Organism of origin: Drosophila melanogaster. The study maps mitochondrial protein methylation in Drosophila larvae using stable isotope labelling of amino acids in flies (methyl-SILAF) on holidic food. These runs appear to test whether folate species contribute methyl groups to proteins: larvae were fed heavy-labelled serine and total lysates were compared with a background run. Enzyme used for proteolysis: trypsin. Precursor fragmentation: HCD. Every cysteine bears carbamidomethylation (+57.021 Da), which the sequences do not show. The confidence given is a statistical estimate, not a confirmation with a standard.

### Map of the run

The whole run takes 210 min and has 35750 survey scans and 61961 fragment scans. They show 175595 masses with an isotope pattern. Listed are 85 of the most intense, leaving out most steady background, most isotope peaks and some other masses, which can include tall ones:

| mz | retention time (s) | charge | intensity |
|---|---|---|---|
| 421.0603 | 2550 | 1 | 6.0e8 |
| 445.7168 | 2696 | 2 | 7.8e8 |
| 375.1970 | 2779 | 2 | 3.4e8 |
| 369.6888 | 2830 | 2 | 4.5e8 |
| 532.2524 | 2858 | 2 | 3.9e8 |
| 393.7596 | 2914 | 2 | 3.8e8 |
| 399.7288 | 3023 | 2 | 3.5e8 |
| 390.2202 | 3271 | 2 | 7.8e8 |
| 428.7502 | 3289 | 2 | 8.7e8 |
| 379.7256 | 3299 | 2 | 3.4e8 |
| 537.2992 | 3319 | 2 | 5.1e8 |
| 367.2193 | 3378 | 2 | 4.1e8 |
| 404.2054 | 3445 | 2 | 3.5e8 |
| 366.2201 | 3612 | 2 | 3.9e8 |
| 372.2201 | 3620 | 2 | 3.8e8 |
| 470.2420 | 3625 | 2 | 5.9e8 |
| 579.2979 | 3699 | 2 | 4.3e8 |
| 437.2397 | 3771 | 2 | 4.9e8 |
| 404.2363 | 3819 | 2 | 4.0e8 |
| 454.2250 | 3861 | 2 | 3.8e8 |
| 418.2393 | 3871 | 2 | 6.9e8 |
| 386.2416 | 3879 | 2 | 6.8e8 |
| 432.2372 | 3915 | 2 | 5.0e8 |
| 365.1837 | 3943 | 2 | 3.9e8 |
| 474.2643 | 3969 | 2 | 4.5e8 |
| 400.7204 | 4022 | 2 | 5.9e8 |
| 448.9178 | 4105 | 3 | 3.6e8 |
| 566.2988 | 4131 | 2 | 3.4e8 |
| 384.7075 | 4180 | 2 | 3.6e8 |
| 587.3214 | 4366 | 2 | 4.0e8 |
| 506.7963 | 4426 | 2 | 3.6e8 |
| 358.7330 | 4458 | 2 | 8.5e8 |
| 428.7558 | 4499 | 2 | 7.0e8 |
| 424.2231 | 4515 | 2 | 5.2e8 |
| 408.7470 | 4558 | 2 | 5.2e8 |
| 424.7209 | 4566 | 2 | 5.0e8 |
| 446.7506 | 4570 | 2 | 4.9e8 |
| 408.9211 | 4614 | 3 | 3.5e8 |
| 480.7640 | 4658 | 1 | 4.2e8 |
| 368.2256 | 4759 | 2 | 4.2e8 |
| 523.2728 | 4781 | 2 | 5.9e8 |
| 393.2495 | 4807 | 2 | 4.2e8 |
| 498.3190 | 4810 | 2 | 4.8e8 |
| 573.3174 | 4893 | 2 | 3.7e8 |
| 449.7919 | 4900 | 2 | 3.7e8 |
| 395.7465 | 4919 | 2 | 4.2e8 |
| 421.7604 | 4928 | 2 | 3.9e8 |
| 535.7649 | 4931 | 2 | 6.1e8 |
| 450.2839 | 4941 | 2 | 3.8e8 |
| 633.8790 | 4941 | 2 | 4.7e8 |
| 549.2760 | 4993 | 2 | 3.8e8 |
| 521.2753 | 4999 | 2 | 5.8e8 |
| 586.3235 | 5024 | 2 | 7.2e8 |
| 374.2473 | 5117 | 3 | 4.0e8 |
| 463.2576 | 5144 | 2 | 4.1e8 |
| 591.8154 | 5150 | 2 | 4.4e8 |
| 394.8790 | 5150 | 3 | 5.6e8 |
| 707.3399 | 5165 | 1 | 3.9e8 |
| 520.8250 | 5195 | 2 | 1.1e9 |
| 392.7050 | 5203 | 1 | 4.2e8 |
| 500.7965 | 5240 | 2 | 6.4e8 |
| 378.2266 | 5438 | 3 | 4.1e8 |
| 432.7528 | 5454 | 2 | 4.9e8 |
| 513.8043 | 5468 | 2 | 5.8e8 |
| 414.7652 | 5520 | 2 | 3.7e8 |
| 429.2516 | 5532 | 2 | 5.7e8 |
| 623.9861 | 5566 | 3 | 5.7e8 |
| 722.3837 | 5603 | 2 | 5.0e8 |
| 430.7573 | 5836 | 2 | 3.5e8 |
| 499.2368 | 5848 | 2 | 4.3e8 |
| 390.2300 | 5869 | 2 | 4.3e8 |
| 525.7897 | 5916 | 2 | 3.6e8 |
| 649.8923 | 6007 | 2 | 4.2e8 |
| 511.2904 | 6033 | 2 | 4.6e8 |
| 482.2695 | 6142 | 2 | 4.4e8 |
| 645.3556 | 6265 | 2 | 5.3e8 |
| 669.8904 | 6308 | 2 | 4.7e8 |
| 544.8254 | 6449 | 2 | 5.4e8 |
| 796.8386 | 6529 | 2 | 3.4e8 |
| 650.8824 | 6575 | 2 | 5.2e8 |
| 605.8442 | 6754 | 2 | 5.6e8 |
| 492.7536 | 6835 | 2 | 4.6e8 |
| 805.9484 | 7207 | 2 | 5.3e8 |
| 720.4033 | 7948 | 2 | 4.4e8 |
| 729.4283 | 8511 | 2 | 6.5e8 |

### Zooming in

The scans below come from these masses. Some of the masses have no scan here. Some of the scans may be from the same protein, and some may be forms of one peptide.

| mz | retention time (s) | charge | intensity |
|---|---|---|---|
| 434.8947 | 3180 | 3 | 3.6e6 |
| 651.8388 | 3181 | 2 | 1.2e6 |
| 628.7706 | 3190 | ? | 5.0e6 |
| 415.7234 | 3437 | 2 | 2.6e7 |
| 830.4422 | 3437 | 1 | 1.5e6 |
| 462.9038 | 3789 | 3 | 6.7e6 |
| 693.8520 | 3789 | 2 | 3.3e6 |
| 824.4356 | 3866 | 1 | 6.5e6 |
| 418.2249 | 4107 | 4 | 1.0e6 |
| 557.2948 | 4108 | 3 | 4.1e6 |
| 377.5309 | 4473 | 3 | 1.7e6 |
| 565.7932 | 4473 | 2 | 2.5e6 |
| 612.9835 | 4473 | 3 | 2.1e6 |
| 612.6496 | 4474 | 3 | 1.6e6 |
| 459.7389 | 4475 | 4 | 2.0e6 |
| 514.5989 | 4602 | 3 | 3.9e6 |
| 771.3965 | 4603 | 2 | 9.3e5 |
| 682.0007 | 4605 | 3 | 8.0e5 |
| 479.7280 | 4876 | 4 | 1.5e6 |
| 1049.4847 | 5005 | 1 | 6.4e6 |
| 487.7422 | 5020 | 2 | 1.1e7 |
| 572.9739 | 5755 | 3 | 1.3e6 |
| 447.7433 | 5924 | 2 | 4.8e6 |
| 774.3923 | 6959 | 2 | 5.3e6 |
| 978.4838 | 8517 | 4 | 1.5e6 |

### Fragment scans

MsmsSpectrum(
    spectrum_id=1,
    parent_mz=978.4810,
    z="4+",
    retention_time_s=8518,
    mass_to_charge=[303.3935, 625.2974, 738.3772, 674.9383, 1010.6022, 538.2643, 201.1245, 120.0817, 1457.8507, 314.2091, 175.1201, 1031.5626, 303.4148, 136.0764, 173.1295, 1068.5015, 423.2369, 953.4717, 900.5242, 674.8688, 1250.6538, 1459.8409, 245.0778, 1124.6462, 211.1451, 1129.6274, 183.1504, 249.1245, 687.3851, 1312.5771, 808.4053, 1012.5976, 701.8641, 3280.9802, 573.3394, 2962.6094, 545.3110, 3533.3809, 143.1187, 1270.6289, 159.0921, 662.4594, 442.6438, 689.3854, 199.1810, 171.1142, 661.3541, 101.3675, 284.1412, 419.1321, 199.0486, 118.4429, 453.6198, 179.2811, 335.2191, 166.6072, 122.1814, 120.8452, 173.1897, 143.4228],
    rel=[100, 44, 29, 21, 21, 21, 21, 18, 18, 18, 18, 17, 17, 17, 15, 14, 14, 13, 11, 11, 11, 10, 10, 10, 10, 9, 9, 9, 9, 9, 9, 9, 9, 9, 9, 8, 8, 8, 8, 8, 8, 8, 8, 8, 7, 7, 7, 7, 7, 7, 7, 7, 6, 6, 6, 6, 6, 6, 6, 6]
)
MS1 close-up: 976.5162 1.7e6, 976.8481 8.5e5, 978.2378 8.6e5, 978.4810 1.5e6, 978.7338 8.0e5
Matches:
1) EFLNN(+0.98)VTSDKEGILHLFPWSGIVDEDSQLSDTFR at M+1: 25%
2) EFLN(+0.98)NVTSDKEGILHLFPWSGIVDEDSQLSDTFR at M+1: 25%
3) EFLNNVTSDKEGILHLFPWSGIVDEDSQLSDTFR at M+2: 5%
A deamidated peptide is hard to tell from a heavier isotope of the unmodified one.
Source protein: Proline dehydrogenase 1, mitochondrial (slgA, Q04499), if the peptide is right
Marked peaks for the leading candidate:
imm F 120.0817
imm W 159.0921
y1 175.1201
a2 249.1245
y3 423.2369
y4 538.2643
y5 625.2974
y6 738.3772
y8 953.4717
y9 1068.5015
y11 1312.5771

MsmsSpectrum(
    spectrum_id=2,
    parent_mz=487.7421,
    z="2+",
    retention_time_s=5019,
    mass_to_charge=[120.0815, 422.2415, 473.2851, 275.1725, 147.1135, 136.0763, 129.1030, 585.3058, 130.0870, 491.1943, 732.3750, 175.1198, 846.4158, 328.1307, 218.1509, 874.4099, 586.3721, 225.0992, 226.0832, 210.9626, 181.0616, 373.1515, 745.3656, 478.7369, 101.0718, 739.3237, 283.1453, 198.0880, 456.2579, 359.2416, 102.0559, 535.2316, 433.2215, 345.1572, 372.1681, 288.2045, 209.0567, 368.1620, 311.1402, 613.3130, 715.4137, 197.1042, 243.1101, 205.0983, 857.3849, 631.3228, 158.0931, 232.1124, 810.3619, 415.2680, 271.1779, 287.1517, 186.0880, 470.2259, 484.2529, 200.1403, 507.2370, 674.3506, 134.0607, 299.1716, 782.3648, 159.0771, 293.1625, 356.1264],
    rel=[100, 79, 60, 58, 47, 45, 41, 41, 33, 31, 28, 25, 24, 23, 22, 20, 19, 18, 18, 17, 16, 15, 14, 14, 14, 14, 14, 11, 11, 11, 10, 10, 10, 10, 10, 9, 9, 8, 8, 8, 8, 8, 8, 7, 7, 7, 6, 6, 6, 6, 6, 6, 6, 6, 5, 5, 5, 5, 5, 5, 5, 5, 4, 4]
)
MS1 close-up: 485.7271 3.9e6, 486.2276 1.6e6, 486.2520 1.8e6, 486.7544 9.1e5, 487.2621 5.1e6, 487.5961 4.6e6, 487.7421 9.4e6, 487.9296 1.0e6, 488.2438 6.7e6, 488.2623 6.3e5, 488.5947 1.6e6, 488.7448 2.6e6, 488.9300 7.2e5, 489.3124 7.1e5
Matches:
1) QNFYFGAK: 99%
Source protein: Proline dehydrogenase 1, mitochondrial (slgA, Q04499)
Marked peaks:
a1 101.0718
imm F 120.0815
y1-H2O 129.1030
y1-NH3 130.0870
imm Y 136.0763
y1 147.1135
y2-H2O 200.1403
internal FG 205.0983
y2 218.1509
b2-H2O 225.0992
b2-NH3 226.0832
b2 243.1101
y3 275.1725
internal FY-CO 283.1453
internal FY 311.1402
internal YFG 368.1620
b3-H2O 372.1681
b3-NH3 373.1515
y4 422.2415
prec-H2O 2+ 478.7369
b4-H2O 535.2316
y5 585.3058
y6 732.3750
b6-H2O 739.3237
b7-H2O 810.3619
y7 846.4158
Further peaks fit a co-eluting peptide: FREPTNEINALR (3+), giving y1 175.1198, y2 288.2045, y3 359.2416, b3 433.2215, y4 473.2851, y5 586.3721, b5 631.3228, y6 715.4137, b6 745.3656, b7 874.4099

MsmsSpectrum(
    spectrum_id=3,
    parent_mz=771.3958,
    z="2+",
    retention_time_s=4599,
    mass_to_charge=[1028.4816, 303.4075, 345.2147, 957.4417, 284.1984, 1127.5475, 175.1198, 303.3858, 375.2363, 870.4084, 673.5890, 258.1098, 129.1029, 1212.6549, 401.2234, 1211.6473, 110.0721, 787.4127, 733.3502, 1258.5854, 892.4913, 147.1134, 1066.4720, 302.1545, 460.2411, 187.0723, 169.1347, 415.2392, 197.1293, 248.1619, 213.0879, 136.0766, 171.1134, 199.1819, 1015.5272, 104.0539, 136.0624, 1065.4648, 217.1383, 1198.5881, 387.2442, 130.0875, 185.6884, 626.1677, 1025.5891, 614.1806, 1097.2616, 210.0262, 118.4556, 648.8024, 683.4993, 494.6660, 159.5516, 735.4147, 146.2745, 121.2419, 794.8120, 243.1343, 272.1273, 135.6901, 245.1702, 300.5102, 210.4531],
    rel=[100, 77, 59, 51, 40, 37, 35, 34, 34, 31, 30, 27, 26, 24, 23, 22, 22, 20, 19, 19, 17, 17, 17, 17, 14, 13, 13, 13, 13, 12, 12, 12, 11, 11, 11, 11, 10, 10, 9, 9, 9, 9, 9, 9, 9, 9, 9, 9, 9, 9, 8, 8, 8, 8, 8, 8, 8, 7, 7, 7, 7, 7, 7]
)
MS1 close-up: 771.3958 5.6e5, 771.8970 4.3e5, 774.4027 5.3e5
Matches:
1) IGIMVASHNEDTVR: 99%
Source protein: Proline dehydrogenase 1, mitochondrial (slgA, Q04499)
Marked peaks:
imm M 104.0539
imm H 110.0721
b2 171.1134
y1 175.1198
b3 284.1984
internal GIM 302.1545
y3 375.2363
a4 387.2442
internal GIMV 401.2234
b4 415.2392
y6 733.3502
y7 870.4084
y8 957.4417
y9 1028.4816
y10 1127.5475
y11 1258.5854

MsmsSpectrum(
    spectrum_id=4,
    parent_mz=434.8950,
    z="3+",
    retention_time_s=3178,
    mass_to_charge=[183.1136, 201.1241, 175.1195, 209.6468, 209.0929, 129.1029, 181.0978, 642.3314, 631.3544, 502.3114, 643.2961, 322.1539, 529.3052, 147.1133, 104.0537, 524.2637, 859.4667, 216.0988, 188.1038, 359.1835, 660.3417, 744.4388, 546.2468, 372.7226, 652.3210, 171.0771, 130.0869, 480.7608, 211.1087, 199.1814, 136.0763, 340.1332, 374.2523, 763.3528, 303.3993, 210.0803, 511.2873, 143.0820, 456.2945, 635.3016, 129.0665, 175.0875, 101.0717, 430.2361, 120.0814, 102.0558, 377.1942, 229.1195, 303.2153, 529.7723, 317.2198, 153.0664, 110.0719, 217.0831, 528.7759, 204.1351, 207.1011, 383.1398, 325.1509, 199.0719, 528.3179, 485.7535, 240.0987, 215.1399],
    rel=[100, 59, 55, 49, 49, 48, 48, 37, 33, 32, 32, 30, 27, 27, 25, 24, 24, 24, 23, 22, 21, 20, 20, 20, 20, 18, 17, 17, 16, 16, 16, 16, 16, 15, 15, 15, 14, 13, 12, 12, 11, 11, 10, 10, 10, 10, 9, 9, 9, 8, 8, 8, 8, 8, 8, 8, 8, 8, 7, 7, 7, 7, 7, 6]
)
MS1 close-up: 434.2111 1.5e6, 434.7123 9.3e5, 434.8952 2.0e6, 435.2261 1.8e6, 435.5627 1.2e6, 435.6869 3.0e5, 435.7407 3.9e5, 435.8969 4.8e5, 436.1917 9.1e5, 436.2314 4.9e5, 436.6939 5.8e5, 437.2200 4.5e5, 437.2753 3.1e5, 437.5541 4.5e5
Matches:
1) EVNTDLEQAKR: 99%
Source protein: Proline dehydrogenase 1, mitochondrial (slgA, Q04499)
Marked peaks:
imm Q 101.0717
a1 102.0558
y1 175.1195
a2 201.1241
b2-H2O 211.1087
b2 229.1195
y2 303.2153
b3-H2O 325.1509
y6 2+ 372.7226
y3 374.2523
y7 2+ 430.2361
y8 2+ 480.7608
y4 502.3114
y9-H2O 2+ 528.7759
y5 631.3544
y6 744.4388
y7 859.4667

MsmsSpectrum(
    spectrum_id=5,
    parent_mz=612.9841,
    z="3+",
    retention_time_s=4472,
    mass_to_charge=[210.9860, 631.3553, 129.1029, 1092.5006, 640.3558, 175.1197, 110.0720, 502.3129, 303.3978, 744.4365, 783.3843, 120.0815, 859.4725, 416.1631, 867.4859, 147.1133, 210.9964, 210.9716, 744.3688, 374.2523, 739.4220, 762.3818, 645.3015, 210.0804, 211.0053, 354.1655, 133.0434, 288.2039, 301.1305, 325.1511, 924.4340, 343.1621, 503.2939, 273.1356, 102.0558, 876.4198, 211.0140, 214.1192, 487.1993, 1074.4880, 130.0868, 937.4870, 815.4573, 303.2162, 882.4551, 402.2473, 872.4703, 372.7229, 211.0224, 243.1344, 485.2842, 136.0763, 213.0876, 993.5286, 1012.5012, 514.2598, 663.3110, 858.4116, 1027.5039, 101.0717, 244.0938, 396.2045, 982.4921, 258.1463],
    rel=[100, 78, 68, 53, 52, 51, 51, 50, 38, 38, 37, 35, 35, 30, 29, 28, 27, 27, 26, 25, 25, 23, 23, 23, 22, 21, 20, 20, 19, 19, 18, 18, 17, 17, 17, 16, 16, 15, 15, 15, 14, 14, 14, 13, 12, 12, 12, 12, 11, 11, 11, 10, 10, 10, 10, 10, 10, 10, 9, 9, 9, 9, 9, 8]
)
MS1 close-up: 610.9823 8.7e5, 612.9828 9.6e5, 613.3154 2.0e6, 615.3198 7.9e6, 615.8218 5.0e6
Matches:
1) ETFREVNTDLEQAKR at M+1: 99%
Source protein: Proline dehydrogenase 1, mitochondrial (slgA, Q04499)
Marked peaks:
imm Q 101.0717
a1 102.0558
imm F 120.0815
y1 175.1197
b2-H2O 213.0876
y2 303.2162
internal EVN-H2O 325.1511
internal EVN 343.1621
y6 2+ 372.7229
y3 374.2523
y4-NH3 485.2842
y4 502.3129
y5 631.3553
b5-H2O 645.3015
b5 663.3110
b6-H2O 744.3688
y6 744.4365
b6 762.3818
b7-H2O 858.4116
y7 859.4725
b7 876.4198
b9-H2O 1074.4880
b9 1092.5006

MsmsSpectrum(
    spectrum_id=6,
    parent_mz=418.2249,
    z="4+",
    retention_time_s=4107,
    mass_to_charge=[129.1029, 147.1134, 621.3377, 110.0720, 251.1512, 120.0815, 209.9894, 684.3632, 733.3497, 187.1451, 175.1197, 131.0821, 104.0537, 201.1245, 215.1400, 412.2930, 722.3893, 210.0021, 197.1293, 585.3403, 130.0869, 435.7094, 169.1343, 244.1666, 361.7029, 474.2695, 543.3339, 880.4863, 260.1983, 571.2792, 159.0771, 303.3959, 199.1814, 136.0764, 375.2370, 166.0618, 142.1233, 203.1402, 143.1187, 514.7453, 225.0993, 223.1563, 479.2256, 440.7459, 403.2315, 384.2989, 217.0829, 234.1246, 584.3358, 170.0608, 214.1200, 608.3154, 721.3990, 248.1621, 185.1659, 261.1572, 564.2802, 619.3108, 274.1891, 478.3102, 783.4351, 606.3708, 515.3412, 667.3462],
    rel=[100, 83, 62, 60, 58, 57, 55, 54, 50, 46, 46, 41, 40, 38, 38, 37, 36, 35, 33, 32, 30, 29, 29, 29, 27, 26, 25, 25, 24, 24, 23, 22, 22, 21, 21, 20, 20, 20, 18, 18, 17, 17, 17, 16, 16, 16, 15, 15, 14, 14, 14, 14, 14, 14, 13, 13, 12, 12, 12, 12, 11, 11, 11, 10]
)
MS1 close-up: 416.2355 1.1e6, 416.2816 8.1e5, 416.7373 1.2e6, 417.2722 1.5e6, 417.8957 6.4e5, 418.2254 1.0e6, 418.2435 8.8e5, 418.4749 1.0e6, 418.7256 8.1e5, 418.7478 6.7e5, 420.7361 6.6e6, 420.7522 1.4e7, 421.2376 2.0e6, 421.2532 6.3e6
Relative to scan 3, the neutral mass is about 128.09 Da heavier. Shared peaks include scan 3's y1, y3 and y6. Moved by the same mass: scan 3's b3 to 412.2930 (b4 here), b4 to 543.3339 (b5 here).
Matches:
1) KIGIMVASHNEDTVR: 99%
Source protein: Proline dehydrogenase 1, mitochondrial (slgA, Q04499)
Marked peaks:
imm M 104.0537
imm H 110.0720
y1 175.1197
y2 274.1891
y3 375.2370
a4 384.2989
b4 412.2930
y7 2+ 435.7094
y8 2+ 479.2256
y9 2+ 514.7453
a5 515.3412
b5 543.3339
y10 2+ 564.2802
y5 619.3108
y6 733.3497
Further peaks fit a co-eluting peptide: LTFAAANK (2+), giving y1 147.1134, b2 215.1400, y2 261.1572, y4 403.2315, y5 474.2695, y6 621.3377, y7 722.3893

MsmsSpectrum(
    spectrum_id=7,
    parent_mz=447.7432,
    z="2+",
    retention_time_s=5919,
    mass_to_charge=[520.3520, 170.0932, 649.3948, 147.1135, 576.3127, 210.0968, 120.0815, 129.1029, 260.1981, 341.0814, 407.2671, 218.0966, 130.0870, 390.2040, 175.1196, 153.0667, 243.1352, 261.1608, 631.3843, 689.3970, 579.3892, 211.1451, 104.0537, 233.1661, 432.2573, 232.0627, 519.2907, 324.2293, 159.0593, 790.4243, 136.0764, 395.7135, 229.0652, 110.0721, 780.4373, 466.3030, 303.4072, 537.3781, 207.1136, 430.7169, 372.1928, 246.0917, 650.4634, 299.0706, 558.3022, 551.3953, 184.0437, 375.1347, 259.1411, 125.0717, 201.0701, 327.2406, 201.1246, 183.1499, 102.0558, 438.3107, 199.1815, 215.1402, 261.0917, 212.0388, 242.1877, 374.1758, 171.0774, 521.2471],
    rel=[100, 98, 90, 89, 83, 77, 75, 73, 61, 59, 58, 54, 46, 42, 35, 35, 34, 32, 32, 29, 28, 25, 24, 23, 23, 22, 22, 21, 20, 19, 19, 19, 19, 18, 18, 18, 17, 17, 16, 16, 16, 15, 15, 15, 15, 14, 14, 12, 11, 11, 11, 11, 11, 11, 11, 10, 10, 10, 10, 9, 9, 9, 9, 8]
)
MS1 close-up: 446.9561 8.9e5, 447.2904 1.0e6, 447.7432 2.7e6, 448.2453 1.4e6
Matches:
1) NMEIFIK: 99%
Source protein: Proline dehydrogenase 1, mitochondrial (slgA, Q04499)
Marked peaks:
imm E 102.0558
imm M 104.0537
imm F 120.0815
y1-H2O 129.1029
y1-NH3 130.0870
y1 147.1135
a2 218.0966
b2-NH3 229.0652
y2-H2O 242.1877
b2 246.0917
y2 260.1981
internal EIF-H2O 372.1928
internal MEI 374.1758
b3 375.1347
internal EIF 390.2040
y3 407.2671
y4 520.3520
internal MEIF 521.2471
y5-H2O 631.3843
y5 649.3948
y6 780.4373
Further peaks fit a co-eluting peptide: VKVPLIIGSGVTR (3+), giving y1 175.1196, b3 327.2406, y4 432.2573, y5 519.2907, b5 537.3781, y6 576.3127, b6 650.4634, y7 689.3970

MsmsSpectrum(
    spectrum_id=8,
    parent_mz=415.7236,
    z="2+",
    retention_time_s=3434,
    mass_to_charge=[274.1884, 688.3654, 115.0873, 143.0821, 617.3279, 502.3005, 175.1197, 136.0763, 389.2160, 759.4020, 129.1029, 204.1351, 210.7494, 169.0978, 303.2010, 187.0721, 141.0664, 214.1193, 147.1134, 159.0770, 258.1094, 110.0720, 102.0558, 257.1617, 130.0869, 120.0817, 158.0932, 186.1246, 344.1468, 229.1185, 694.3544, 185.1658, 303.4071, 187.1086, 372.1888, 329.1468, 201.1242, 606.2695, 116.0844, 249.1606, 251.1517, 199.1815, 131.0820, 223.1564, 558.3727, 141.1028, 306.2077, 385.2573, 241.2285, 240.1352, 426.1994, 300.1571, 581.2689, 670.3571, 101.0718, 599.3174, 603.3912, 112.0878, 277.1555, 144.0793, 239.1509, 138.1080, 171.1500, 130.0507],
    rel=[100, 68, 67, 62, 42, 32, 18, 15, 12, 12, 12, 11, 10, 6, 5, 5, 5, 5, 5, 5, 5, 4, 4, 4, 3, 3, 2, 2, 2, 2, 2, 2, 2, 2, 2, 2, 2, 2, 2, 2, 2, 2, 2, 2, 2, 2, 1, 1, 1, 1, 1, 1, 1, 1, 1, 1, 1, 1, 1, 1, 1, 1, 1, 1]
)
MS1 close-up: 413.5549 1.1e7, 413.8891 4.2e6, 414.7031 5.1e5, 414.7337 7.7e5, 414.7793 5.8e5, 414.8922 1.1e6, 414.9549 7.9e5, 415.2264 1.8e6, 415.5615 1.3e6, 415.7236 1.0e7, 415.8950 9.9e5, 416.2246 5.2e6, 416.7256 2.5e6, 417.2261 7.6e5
Matches:
1) AAADLDVR: 99%
Source protein: Proline dehydrogenase 1, mitochondrial (slgA, Q04499)
Marked peaks:
imm R-NH3 112.0878
a2 115.0873
b2 143.0821
y1-NH3 158.0932
internal AD-CO 159.0770
y1 175.1197
a3 186.1246
internal AD 187.0721
internal DL-CO 201.1242
b3 214.1193
internal DL 229.1185
y2-NH3 257.1617
internal AAD 258.1094
y2 274.1884
internal ADL 300.1571
b4 329.1468
internal DLD 344.1468
y3-NH3 372.1888
y3 389.2160
y4 502.3005
y5-H2O 599.3174
y5 617.3279
y6-H2O 670.3571
y6 688.3654
y7 759.4020

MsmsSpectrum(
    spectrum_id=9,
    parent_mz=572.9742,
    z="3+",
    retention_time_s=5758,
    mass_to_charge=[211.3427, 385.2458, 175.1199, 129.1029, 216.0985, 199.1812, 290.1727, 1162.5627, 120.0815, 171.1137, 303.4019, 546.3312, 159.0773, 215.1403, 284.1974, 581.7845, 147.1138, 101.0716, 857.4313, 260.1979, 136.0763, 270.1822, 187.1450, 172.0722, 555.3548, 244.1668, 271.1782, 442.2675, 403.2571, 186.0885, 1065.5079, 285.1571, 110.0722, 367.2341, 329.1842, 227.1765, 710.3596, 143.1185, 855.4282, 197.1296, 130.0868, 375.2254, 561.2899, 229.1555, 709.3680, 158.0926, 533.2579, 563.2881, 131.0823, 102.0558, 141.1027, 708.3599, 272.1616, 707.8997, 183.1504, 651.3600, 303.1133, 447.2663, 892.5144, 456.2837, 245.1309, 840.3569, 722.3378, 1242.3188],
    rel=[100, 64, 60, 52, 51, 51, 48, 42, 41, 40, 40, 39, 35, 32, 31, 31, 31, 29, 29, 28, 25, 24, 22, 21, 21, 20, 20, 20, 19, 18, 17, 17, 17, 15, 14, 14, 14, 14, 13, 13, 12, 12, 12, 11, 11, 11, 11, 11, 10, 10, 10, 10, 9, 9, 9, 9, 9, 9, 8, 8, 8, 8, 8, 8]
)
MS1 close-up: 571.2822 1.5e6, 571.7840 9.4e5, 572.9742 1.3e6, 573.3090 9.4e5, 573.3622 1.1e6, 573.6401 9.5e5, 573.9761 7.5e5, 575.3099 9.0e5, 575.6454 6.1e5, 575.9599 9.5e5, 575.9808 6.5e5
Matches:
1) LISQIPPKEEEMFR: 90%
Source protein: Proline dehydrogenase 1, mitochondrial (slgA, Q04499)
Marked peaks:
imm Q 101.0716
imm E 102.0558
imm F 120.0815
y1-NH3 158.0926
y1 175.1199
a2 199.1812
b2 227.1765
internal ISQ 329.1842
b4 442.2675
y8 2+ 533.2579
b5 555.3548
y9 2+ 581.7845
y6 840.3569
y8 1065.5079
y9 1162.5627

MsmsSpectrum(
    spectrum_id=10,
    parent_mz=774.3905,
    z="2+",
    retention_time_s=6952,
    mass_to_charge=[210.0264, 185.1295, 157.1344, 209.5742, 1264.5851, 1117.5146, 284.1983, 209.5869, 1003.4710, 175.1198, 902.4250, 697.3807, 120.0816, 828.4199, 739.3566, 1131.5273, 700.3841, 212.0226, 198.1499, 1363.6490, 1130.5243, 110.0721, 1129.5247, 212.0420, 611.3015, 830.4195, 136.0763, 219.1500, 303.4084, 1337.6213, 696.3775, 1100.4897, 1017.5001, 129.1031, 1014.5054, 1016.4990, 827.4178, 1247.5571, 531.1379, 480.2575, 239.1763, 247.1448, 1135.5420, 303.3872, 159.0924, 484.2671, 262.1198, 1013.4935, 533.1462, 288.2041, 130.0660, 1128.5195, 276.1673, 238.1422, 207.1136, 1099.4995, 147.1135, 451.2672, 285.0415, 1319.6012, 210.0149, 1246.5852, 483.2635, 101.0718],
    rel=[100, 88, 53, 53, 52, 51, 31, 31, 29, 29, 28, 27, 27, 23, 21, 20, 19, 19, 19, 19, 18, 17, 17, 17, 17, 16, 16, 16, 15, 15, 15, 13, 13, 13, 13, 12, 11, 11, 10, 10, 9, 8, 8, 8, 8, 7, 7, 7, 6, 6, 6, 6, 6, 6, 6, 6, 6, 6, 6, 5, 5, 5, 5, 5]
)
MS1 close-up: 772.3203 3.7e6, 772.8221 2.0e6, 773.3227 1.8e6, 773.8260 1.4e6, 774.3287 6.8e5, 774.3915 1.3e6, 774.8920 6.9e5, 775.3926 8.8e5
Matches:
1) AIVFNTYQCYLR: 99%
Source protein: Proline dehydrogenase 1, mitochondrial (slgA, Q04499)
Marked peaks:
imm Q 101.0718
imm F 120.0816
imm Y 136.0763
a2 157.1344
y1 175.1198
b2 185.1295
internal VF-CO 219.1500
internal VF 247.1448
internal FN 262.1198
b3 284.1983
y2 288.2041
y3 451.2672
y4 611.3015
y5 739.3566
y6 902.4250
y7 1003.4710
y8-H2O 1099.4995
y8-NH3 1100.4897
y8 1117.5146
y9-NH3 1247.5571
y9 1264.5851
y10 1363.6490

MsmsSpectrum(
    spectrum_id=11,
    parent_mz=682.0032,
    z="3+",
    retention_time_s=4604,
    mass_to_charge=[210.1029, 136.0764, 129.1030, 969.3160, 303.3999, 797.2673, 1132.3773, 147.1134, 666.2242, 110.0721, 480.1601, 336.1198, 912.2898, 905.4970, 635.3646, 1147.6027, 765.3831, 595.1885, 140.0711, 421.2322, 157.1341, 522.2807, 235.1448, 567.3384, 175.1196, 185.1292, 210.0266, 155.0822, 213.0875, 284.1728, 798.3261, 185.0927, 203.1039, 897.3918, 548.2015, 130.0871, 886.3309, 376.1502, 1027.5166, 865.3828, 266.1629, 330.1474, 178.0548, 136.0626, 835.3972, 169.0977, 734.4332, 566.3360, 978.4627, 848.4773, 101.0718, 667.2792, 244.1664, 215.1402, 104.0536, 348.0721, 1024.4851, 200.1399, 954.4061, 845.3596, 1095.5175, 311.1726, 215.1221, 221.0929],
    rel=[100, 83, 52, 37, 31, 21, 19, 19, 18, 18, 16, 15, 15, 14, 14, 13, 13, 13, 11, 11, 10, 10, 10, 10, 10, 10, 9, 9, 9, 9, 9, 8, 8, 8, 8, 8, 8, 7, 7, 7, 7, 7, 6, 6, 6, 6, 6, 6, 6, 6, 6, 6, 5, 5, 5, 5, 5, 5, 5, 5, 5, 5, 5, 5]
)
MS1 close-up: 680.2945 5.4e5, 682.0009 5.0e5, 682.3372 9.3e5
Matches:
1) KYMEDMVGGQGNVLTHHK: 90%
Source protein: Proline dehydrogenase 1, mitochondrial (slgA, Q04499)
Marked peaks:
imm Q 101.0718
imm M 104.0536
imm H 110.0721
y1-H2O 129.1030
y1-NH3 130.0871
imm Y 136.0764
y1 147.1134
b3-H2O 2+ 203.1039
y2-H2O 266.1629
y2 284.1728
y3 421.2322
y4 522.2807
y5 635.3646
b5 667.2792
y6 734.4332
b6 798.3261
y7 848.4773
b7 897.3918
y8 905.4970
b8 954.4061
y11 1147.6027

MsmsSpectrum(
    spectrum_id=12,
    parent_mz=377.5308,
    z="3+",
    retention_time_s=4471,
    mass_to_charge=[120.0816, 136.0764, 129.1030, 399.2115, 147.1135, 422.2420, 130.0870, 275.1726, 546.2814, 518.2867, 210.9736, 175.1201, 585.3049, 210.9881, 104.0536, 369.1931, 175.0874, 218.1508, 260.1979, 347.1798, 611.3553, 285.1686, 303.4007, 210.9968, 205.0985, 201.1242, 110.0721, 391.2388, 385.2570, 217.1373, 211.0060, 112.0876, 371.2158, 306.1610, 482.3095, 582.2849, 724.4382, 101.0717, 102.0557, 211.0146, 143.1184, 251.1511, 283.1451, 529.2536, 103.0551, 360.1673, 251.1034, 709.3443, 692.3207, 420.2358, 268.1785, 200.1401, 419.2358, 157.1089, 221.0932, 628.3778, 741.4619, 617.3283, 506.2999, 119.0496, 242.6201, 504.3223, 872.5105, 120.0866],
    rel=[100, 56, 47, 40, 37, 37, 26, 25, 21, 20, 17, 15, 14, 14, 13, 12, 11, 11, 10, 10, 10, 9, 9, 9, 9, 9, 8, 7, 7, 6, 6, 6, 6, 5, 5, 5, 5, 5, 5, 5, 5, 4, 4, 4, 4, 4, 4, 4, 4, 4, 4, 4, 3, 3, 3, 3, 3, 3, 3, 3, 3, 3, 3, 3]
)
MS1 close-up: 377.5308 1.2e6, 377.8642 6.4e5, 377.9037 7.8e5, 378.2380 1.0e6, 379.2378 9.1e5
Compared with scan 2, the neutral mass is about 156.10 Da heavier. The peaks in common include scan 2's y1, y2, y3, y4 and y5. Shifted by that mass: scan 2's b2 to 399.2115 (b3 here).
Matches:
1) RQNFYFGAK: 99%
Source protein: Proline dehydrogenase 1, mitochondrial (slgA, Q04499)
Marked peaks:
imm Q 101.0717
imm R-NH3 112.0876
imm F 120.0816
y1-H2O 129.1030
y1-NH3 130.0870
imm Y 136.0764
y1 147.1135
y2-H2O 200.1401
y2-NH3 201.1242
internal FG 205.0985
y2 218.1508
y3 275.1726
b2 285.1686
a3 371.2158
b3 399.2115
y4 422.2420
a4 518.2867
b4-NH3 529.2536
b4 546.2814
y5 585.3049
b5-NH3 692.3207
b5 709.3443
Further peaks fit a co-eluting peptide: KRLTELMLK (3+), giving y2 260.1979, y3 391.2388, y4 504.3223, b5 628.3778, b6 741.4619, b7 872.5105

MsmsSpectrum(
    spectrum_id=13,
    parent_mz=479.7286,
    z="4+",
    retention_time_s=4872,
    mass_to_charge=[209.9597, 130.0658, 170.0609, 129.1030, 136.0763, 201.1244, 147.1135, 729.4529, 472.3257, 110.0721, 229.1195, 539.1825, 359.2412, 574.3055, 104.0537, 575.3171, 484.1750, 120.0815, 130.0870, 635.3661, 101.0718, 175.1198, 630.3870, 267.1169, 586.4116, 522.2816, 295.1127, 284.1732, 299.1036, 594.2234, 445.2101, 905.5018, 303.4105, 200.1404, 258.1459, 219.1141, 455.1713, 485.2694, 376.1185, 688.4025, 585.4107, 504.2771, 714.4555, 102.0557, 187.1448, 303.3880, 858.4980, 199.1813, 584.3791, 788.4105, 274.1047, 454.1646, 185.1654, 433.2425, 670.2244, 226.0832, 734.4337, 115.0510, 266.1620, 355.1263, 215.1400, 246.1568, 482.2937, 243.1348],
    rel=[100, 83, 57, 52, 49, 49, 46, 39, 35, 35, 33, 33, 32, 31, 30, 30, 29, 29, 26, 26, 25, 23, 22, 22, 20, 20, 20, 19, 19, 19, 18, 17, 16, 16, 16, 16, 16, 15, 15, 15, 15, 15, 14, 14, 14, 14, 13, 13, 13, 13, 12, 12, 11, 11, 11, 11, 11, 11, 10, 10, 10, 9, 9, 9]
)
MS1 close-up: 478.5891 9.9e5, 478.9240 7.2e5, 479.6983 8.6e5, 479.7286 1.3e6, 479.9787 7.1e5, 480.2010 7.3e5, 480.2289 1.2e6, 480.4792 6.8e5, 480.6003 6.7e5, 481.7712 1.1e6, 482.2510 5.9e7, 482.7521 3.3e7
Relative to scan 11, this peptide measures about 128.10 Da lighter. Shared peaks include that scan's y1, y2, y4, y5, y6 and y8. Moved by the same mass: that scan's b5 to 539.1825 (b4 here), b6 to 670.2244 (b5 here).
Matches:
1) YMEDMVGGQGNVLTHHK: 99%
Source protein: Proline dehydrogenase 1, mitochondrial (slgA, Q04499)
Marked peaks:
imm Q 101.0718
imm E 102.0557
imm M 104.0537
imm H 110.0721
y1-H2O 129.1030
y1-NH3 130.0870
imm Y 136.0763
y1 147.1135
y2-H2O 266.1620
a2 267.1169
y2 284.1732
b2 295.1127
internal MED 376.1185
y4 522.2816
b4 539.1825
y11 2+ 574.3055
y5 635.3661
b5 670.2244
y6 734.4337
y8 905.5018
Further peaks fit a co-eluting peptide: LTGCQSVIAAASGAK (3+), giving b2 215.1400, y5 433.2425, y6 504.2771, y7 575.3171, y8 688.4025

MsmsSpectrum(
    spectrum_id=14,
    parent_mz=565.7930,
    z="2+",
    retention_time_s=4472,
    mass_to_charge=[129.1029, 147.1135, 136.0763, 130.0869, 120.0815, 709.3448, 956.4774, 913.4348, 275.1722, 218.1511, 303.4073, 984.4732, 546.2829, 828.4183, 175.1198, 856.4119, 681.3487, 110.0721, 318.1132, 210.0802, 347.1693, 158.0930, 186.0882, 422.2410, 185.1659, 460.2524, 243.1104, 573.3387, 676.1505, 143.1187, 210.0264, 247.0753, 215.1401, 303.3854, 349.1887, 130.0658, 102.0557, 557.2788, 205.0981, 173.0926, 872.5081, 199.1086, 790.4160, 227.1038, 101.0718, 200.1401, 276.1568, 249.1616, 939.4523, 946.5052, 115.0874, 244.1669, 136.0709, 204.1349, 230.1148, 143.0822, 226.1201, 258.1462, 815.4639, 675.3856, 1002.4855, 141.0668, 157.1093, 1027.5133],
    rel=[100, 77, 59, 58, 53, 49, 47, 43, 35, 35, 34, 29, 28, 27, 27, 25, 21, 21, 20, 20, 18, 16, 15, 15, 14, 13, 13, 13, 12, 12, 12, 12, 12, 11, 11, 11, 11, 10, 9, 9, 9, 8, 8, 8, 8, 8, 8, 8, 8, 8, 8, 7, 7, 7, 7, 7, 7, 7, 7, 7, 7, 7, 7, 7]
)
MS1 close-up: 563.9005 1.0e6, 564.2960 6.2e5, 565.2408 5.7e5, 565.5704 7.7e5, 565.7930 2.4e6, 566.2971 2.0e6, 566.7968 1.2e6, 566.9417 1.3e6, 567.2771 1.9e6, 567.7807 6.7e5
The same neutral mass as scan 12, in a different charge state and at about the same time. The peaks in common include scan 12's b4, b5, y1, y2, y3 and y4.
Matches:
1) RQNFYFGAK: 99%
Source protein: Proline dehydrogenase 1, mitochondrial (slgA, Q04499)
Marked peaks:
imm Q 101.0718
imm F 120.0815
y1-H2O 129.1029
y1-NH3 130.0869
imm Y 136.0763
y1 147.1135
y2-H2O 200.1401
internal FG 205.0981
y2 218.1511
internal QN 243.1104
y3-NH3 258.1462
y3 275.1722
y4 422.2410
b4 546.2829
prec-NH3 2+ 557.2788
a5 681.3487
b5 709.3448
a6 828.4183
b6 856.4119
b7 913.4348
a8 956.4774
b8 984.4732

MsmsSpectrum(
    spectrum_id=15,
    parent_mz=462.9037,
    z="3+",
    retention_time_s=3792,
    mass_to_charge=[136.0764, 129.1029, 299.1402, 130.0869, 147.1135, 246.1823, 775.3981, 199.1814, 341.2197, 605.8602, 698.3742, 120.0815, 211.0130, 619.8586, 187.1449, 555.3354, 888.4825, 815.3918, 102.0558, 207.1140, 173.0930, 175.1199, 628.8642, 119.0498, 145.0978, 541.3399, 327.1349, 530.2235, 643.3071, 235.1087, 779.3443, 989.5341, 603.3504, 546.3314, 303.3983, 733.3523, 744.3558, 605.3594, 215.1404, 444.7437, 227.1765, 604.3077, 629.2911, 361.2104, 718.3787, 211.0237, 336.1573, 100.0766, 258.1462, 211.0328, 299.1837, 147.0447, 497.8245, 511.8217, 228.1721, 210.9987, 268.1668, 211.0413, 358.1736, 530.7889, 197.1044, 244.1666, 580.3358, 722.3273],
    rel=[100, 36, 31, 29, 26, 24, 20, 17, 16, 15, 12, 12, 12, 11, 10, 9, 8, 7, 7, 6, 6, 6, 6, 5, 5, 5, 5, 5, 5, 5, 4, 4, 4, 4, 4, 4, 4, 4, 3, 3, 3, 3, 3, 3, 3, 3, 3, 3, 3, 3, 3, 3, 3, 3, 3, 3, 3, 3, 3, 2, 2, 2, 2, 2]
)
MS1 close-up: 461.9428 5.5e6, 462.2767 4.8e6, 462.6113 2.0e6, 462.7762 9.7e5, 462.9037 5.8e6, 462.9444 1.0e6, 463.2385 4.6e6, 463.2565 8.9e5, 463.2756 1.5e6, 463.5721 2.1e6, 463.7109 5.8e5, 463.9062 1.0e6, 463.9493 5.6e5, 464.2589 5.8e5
Matches:
1) YYATLGDNKDVK: 99%
Source protein: Proline dehydrogenase 1, mitochondrial (slgA, Q04499)
Marked peaks:
y1-H2O 129.1029
y1-NH3 130.0869
imm Y 136.0764
internal AT-CO 145.0978
y1 147.1135
internal AT 173.0930
internal TL-CO 187.1449
internal YA-CO 207.1140
internal TL 215.1404
y2-H2O 228.1721
internal YA 235.1087
y2 246.1823
a2 299.1402
b2 327.1349
internal YAT 336.1573
internal DNK 358.1736
y3 361.2104
y8 2+ 444.7437
y10 2+ 530.7889
y5 603.3504
y6 718.3787
y7 775.3981
y8 888.4825
y9 989.5341

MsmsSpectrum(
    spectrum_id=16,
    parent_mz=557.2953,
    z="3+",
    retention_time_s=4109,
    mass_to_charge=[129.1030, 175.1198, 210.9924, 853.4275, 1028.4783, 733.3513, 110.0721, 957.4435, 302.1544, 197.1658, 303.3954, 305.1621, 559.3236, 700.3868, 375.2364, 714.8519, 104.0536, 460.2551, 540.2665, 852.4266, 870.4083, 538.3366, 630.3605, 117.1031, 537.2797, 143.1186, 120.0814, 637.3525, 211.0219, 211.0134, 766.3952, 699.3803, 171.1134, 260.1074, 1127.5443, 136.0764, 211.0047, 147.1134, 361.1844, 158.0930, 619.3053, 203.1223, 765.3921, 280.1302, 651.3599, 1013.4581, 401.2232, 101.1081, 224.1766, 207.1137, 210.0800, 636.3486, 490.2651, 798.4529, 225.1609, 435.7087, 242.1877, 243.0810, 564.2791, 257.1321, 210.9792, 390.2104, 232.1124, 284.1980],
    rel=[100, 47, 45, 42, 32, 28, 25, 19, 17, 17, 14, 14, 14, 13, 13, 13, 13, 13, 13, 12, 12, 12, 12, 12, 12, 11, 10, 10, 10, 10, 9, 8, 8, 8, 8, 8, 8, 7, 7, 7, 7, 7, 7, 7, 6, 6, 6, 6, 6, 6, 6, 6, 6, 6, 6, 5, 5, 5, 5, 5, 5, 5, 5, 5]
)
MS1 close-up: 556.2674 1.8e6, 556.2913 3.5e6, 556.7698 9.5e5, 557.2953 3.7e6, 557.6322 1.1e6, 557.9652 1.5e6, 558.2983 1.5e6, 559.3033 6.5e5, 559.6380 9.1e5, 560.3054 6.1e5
Same neutral mass as scan 6, in a different charge state and at about the same time. Shared peaks include scan 6's y1, y3, y5, y6, y7 2+ and y10 2+.
Matches:
1) KIGIMVASHNEDTVR: 99%
Source protein: Proline dehydrogenase 1, mitochondrial (slgA, Q04499)
Marked peaks:
a1 101.1081
imm M 104.0536
imm H 110.0721
y1-NH3 158.0930
y1 175.1198
b2-H2O 224.1766
b2-NH3 225.1609
b2 242.1877
internal IGI 284.1980
internal GIM 302.1544
y3 375.2364
internal GIMV 401.2232
y7 2+ 435.7087
y4 490.2651
y10 2+ 564.2791
y5 619.3053
y13 2+ 714.8519
y6 733.3513
y7 870.4083
y8 957.4435
y9 1028.4783
y10 1127.5443

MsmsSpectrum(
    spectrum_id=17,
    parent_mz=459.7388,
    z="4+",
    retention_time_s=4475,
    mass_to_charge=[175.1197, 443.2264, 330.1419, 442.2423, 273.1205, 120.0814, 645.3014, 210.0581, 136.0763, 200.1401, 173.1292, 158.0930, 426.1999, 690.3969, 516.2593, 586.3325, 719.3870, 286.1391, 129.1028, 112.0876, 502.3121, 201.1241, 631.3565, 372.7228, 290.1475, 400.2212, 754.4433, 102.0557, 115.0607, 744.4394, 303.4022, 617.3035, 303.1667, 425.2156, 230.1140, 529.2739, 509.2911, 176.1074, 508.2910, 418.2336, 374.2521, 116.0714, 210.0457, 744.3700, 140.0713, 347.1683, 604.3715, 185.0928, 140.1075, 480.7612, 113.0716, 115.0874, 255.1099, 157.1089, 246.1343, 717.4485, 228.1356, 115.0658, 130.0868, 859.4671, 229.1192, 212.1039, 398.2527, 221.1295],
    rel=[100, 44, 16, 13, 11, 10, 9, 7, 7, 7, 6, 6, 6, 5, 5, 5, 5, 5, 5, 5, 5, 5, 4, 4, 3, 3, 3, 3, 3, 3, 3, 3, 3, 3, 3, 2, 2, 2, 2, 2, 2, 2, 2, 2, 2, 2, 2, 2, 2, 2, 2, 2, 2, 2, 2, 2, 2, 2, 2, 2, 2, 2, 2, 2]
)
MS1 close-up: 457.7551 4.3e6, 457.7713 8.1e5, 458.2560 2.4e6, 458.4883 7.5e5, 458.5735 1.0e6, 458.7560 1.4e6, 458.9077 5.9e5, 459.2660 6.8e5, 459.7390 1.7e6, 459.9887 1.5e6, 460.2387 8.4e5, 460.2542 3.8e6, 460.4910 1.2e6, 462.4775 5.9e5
Compared with scan 4, the neutral mass is about 533.26 Da heavier. The peaks in common include that scan's y1, y3, y4, y5, y6, y6 2+, y7 and y8 2+.
Matches:
1) ETFREVNTDLEQAKR: 99%
Source protein: Proline dehydrogenase 1, mitochondrial (slgA, Q04499)
Marked peaks:
a1 102.0557
imm R-NH3 112.0876
imm F 120.0814
y1-H2O 157.1089
y1-NH3 158.0930
y1 175.1197
internal AK 200.1401
internal EV-CO 201.1241
internal EV 229.1192
y6 2+ 372.7228
y3 374.2521
y8 2+ 480.7612
y4 502.3121
b4-H2O 516.2593
y9-NH3 2+ 529.2739
y5 631.3565
b5-H2O 645.3014
b6-H2O 744.3700
y6 744.4394
y7 859.4671

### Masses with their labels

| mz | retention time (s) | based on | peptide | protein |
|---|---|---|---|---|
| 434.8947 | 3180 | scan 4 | EVNTDLEQAKR | slgA |
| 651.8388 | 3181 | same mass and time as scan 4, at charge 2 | EVNTDLEQAKR | slgA |
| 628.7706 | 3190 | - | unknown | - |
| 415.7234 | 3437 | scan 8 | AAADLDVR | slgA |
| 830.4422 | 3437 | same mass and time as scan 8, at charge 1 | AAADLDVR | slgA |
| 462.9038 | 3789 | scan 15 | YYATLGDNKDVK | slgA |
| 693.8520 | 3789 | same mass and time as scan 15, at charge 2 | YYATLGDNKDVK | slgA |
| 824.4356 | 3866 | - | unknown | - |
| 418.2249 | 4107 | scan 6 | KIGIMVASHNEDTVR | slgA |
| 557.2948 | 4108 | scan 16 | KIGIMVASHNEDTVR | slgA |
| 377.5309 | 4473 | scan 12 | RQNFYFGAK | slgA |
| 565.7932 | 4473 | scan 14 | RQNFYFGAK | slgA |
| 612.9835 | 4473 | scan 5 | ETFREVNTDLEQAKR at M+1 | slgA |
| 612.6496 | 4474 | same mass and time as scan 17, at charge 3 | ETFREVNTDLEQAKR | slgA |
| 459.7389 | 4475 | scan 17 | ETFREVNTDLEQAKR | slgA |
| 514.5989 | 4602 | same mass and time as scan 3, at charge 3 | IGIMVASHNEDTVR | slgA |
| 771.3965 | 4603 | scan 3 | IGIMVASHNEDTVR | slgA |
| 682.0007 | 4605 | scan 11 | KYMEDMVGGQGNVLTHHK | slgA |
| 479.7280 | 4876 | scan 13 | YMEDMVGGQGNVLTHHK | slgA |
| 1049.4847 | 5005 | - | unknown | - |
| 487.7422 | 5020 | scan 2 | QNFYFGAK | slgA |
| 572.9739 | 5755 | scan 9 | LISQIPPKEEEMFR | slgA |
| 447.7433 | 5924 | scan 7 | NMEIFIK | slgA |
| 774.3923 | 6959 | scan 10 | AIVFNTYQCYLR | slgA |
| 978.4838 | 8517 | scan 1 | EFLNN(+0.98)VTSDKEGILHLFPWSGIVDEDSQLSDTFR at M+1 (only a guess) | slgA, if the peptide is right |

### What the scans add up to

- Scans 2, 3, 4, 5, 6, 7, 8, 9, 10, 11, 12, 13, 14, 15, 16 and 17: 13 peptides of Proline dehydrogenase 1, mitochondrial (slgA, Q04499). These scans cover residues 272-278, 330-347, 355-366, 412-425, 437-444, 474-508 and 565-579 of its 681 residues. Scan 1 may belong here too.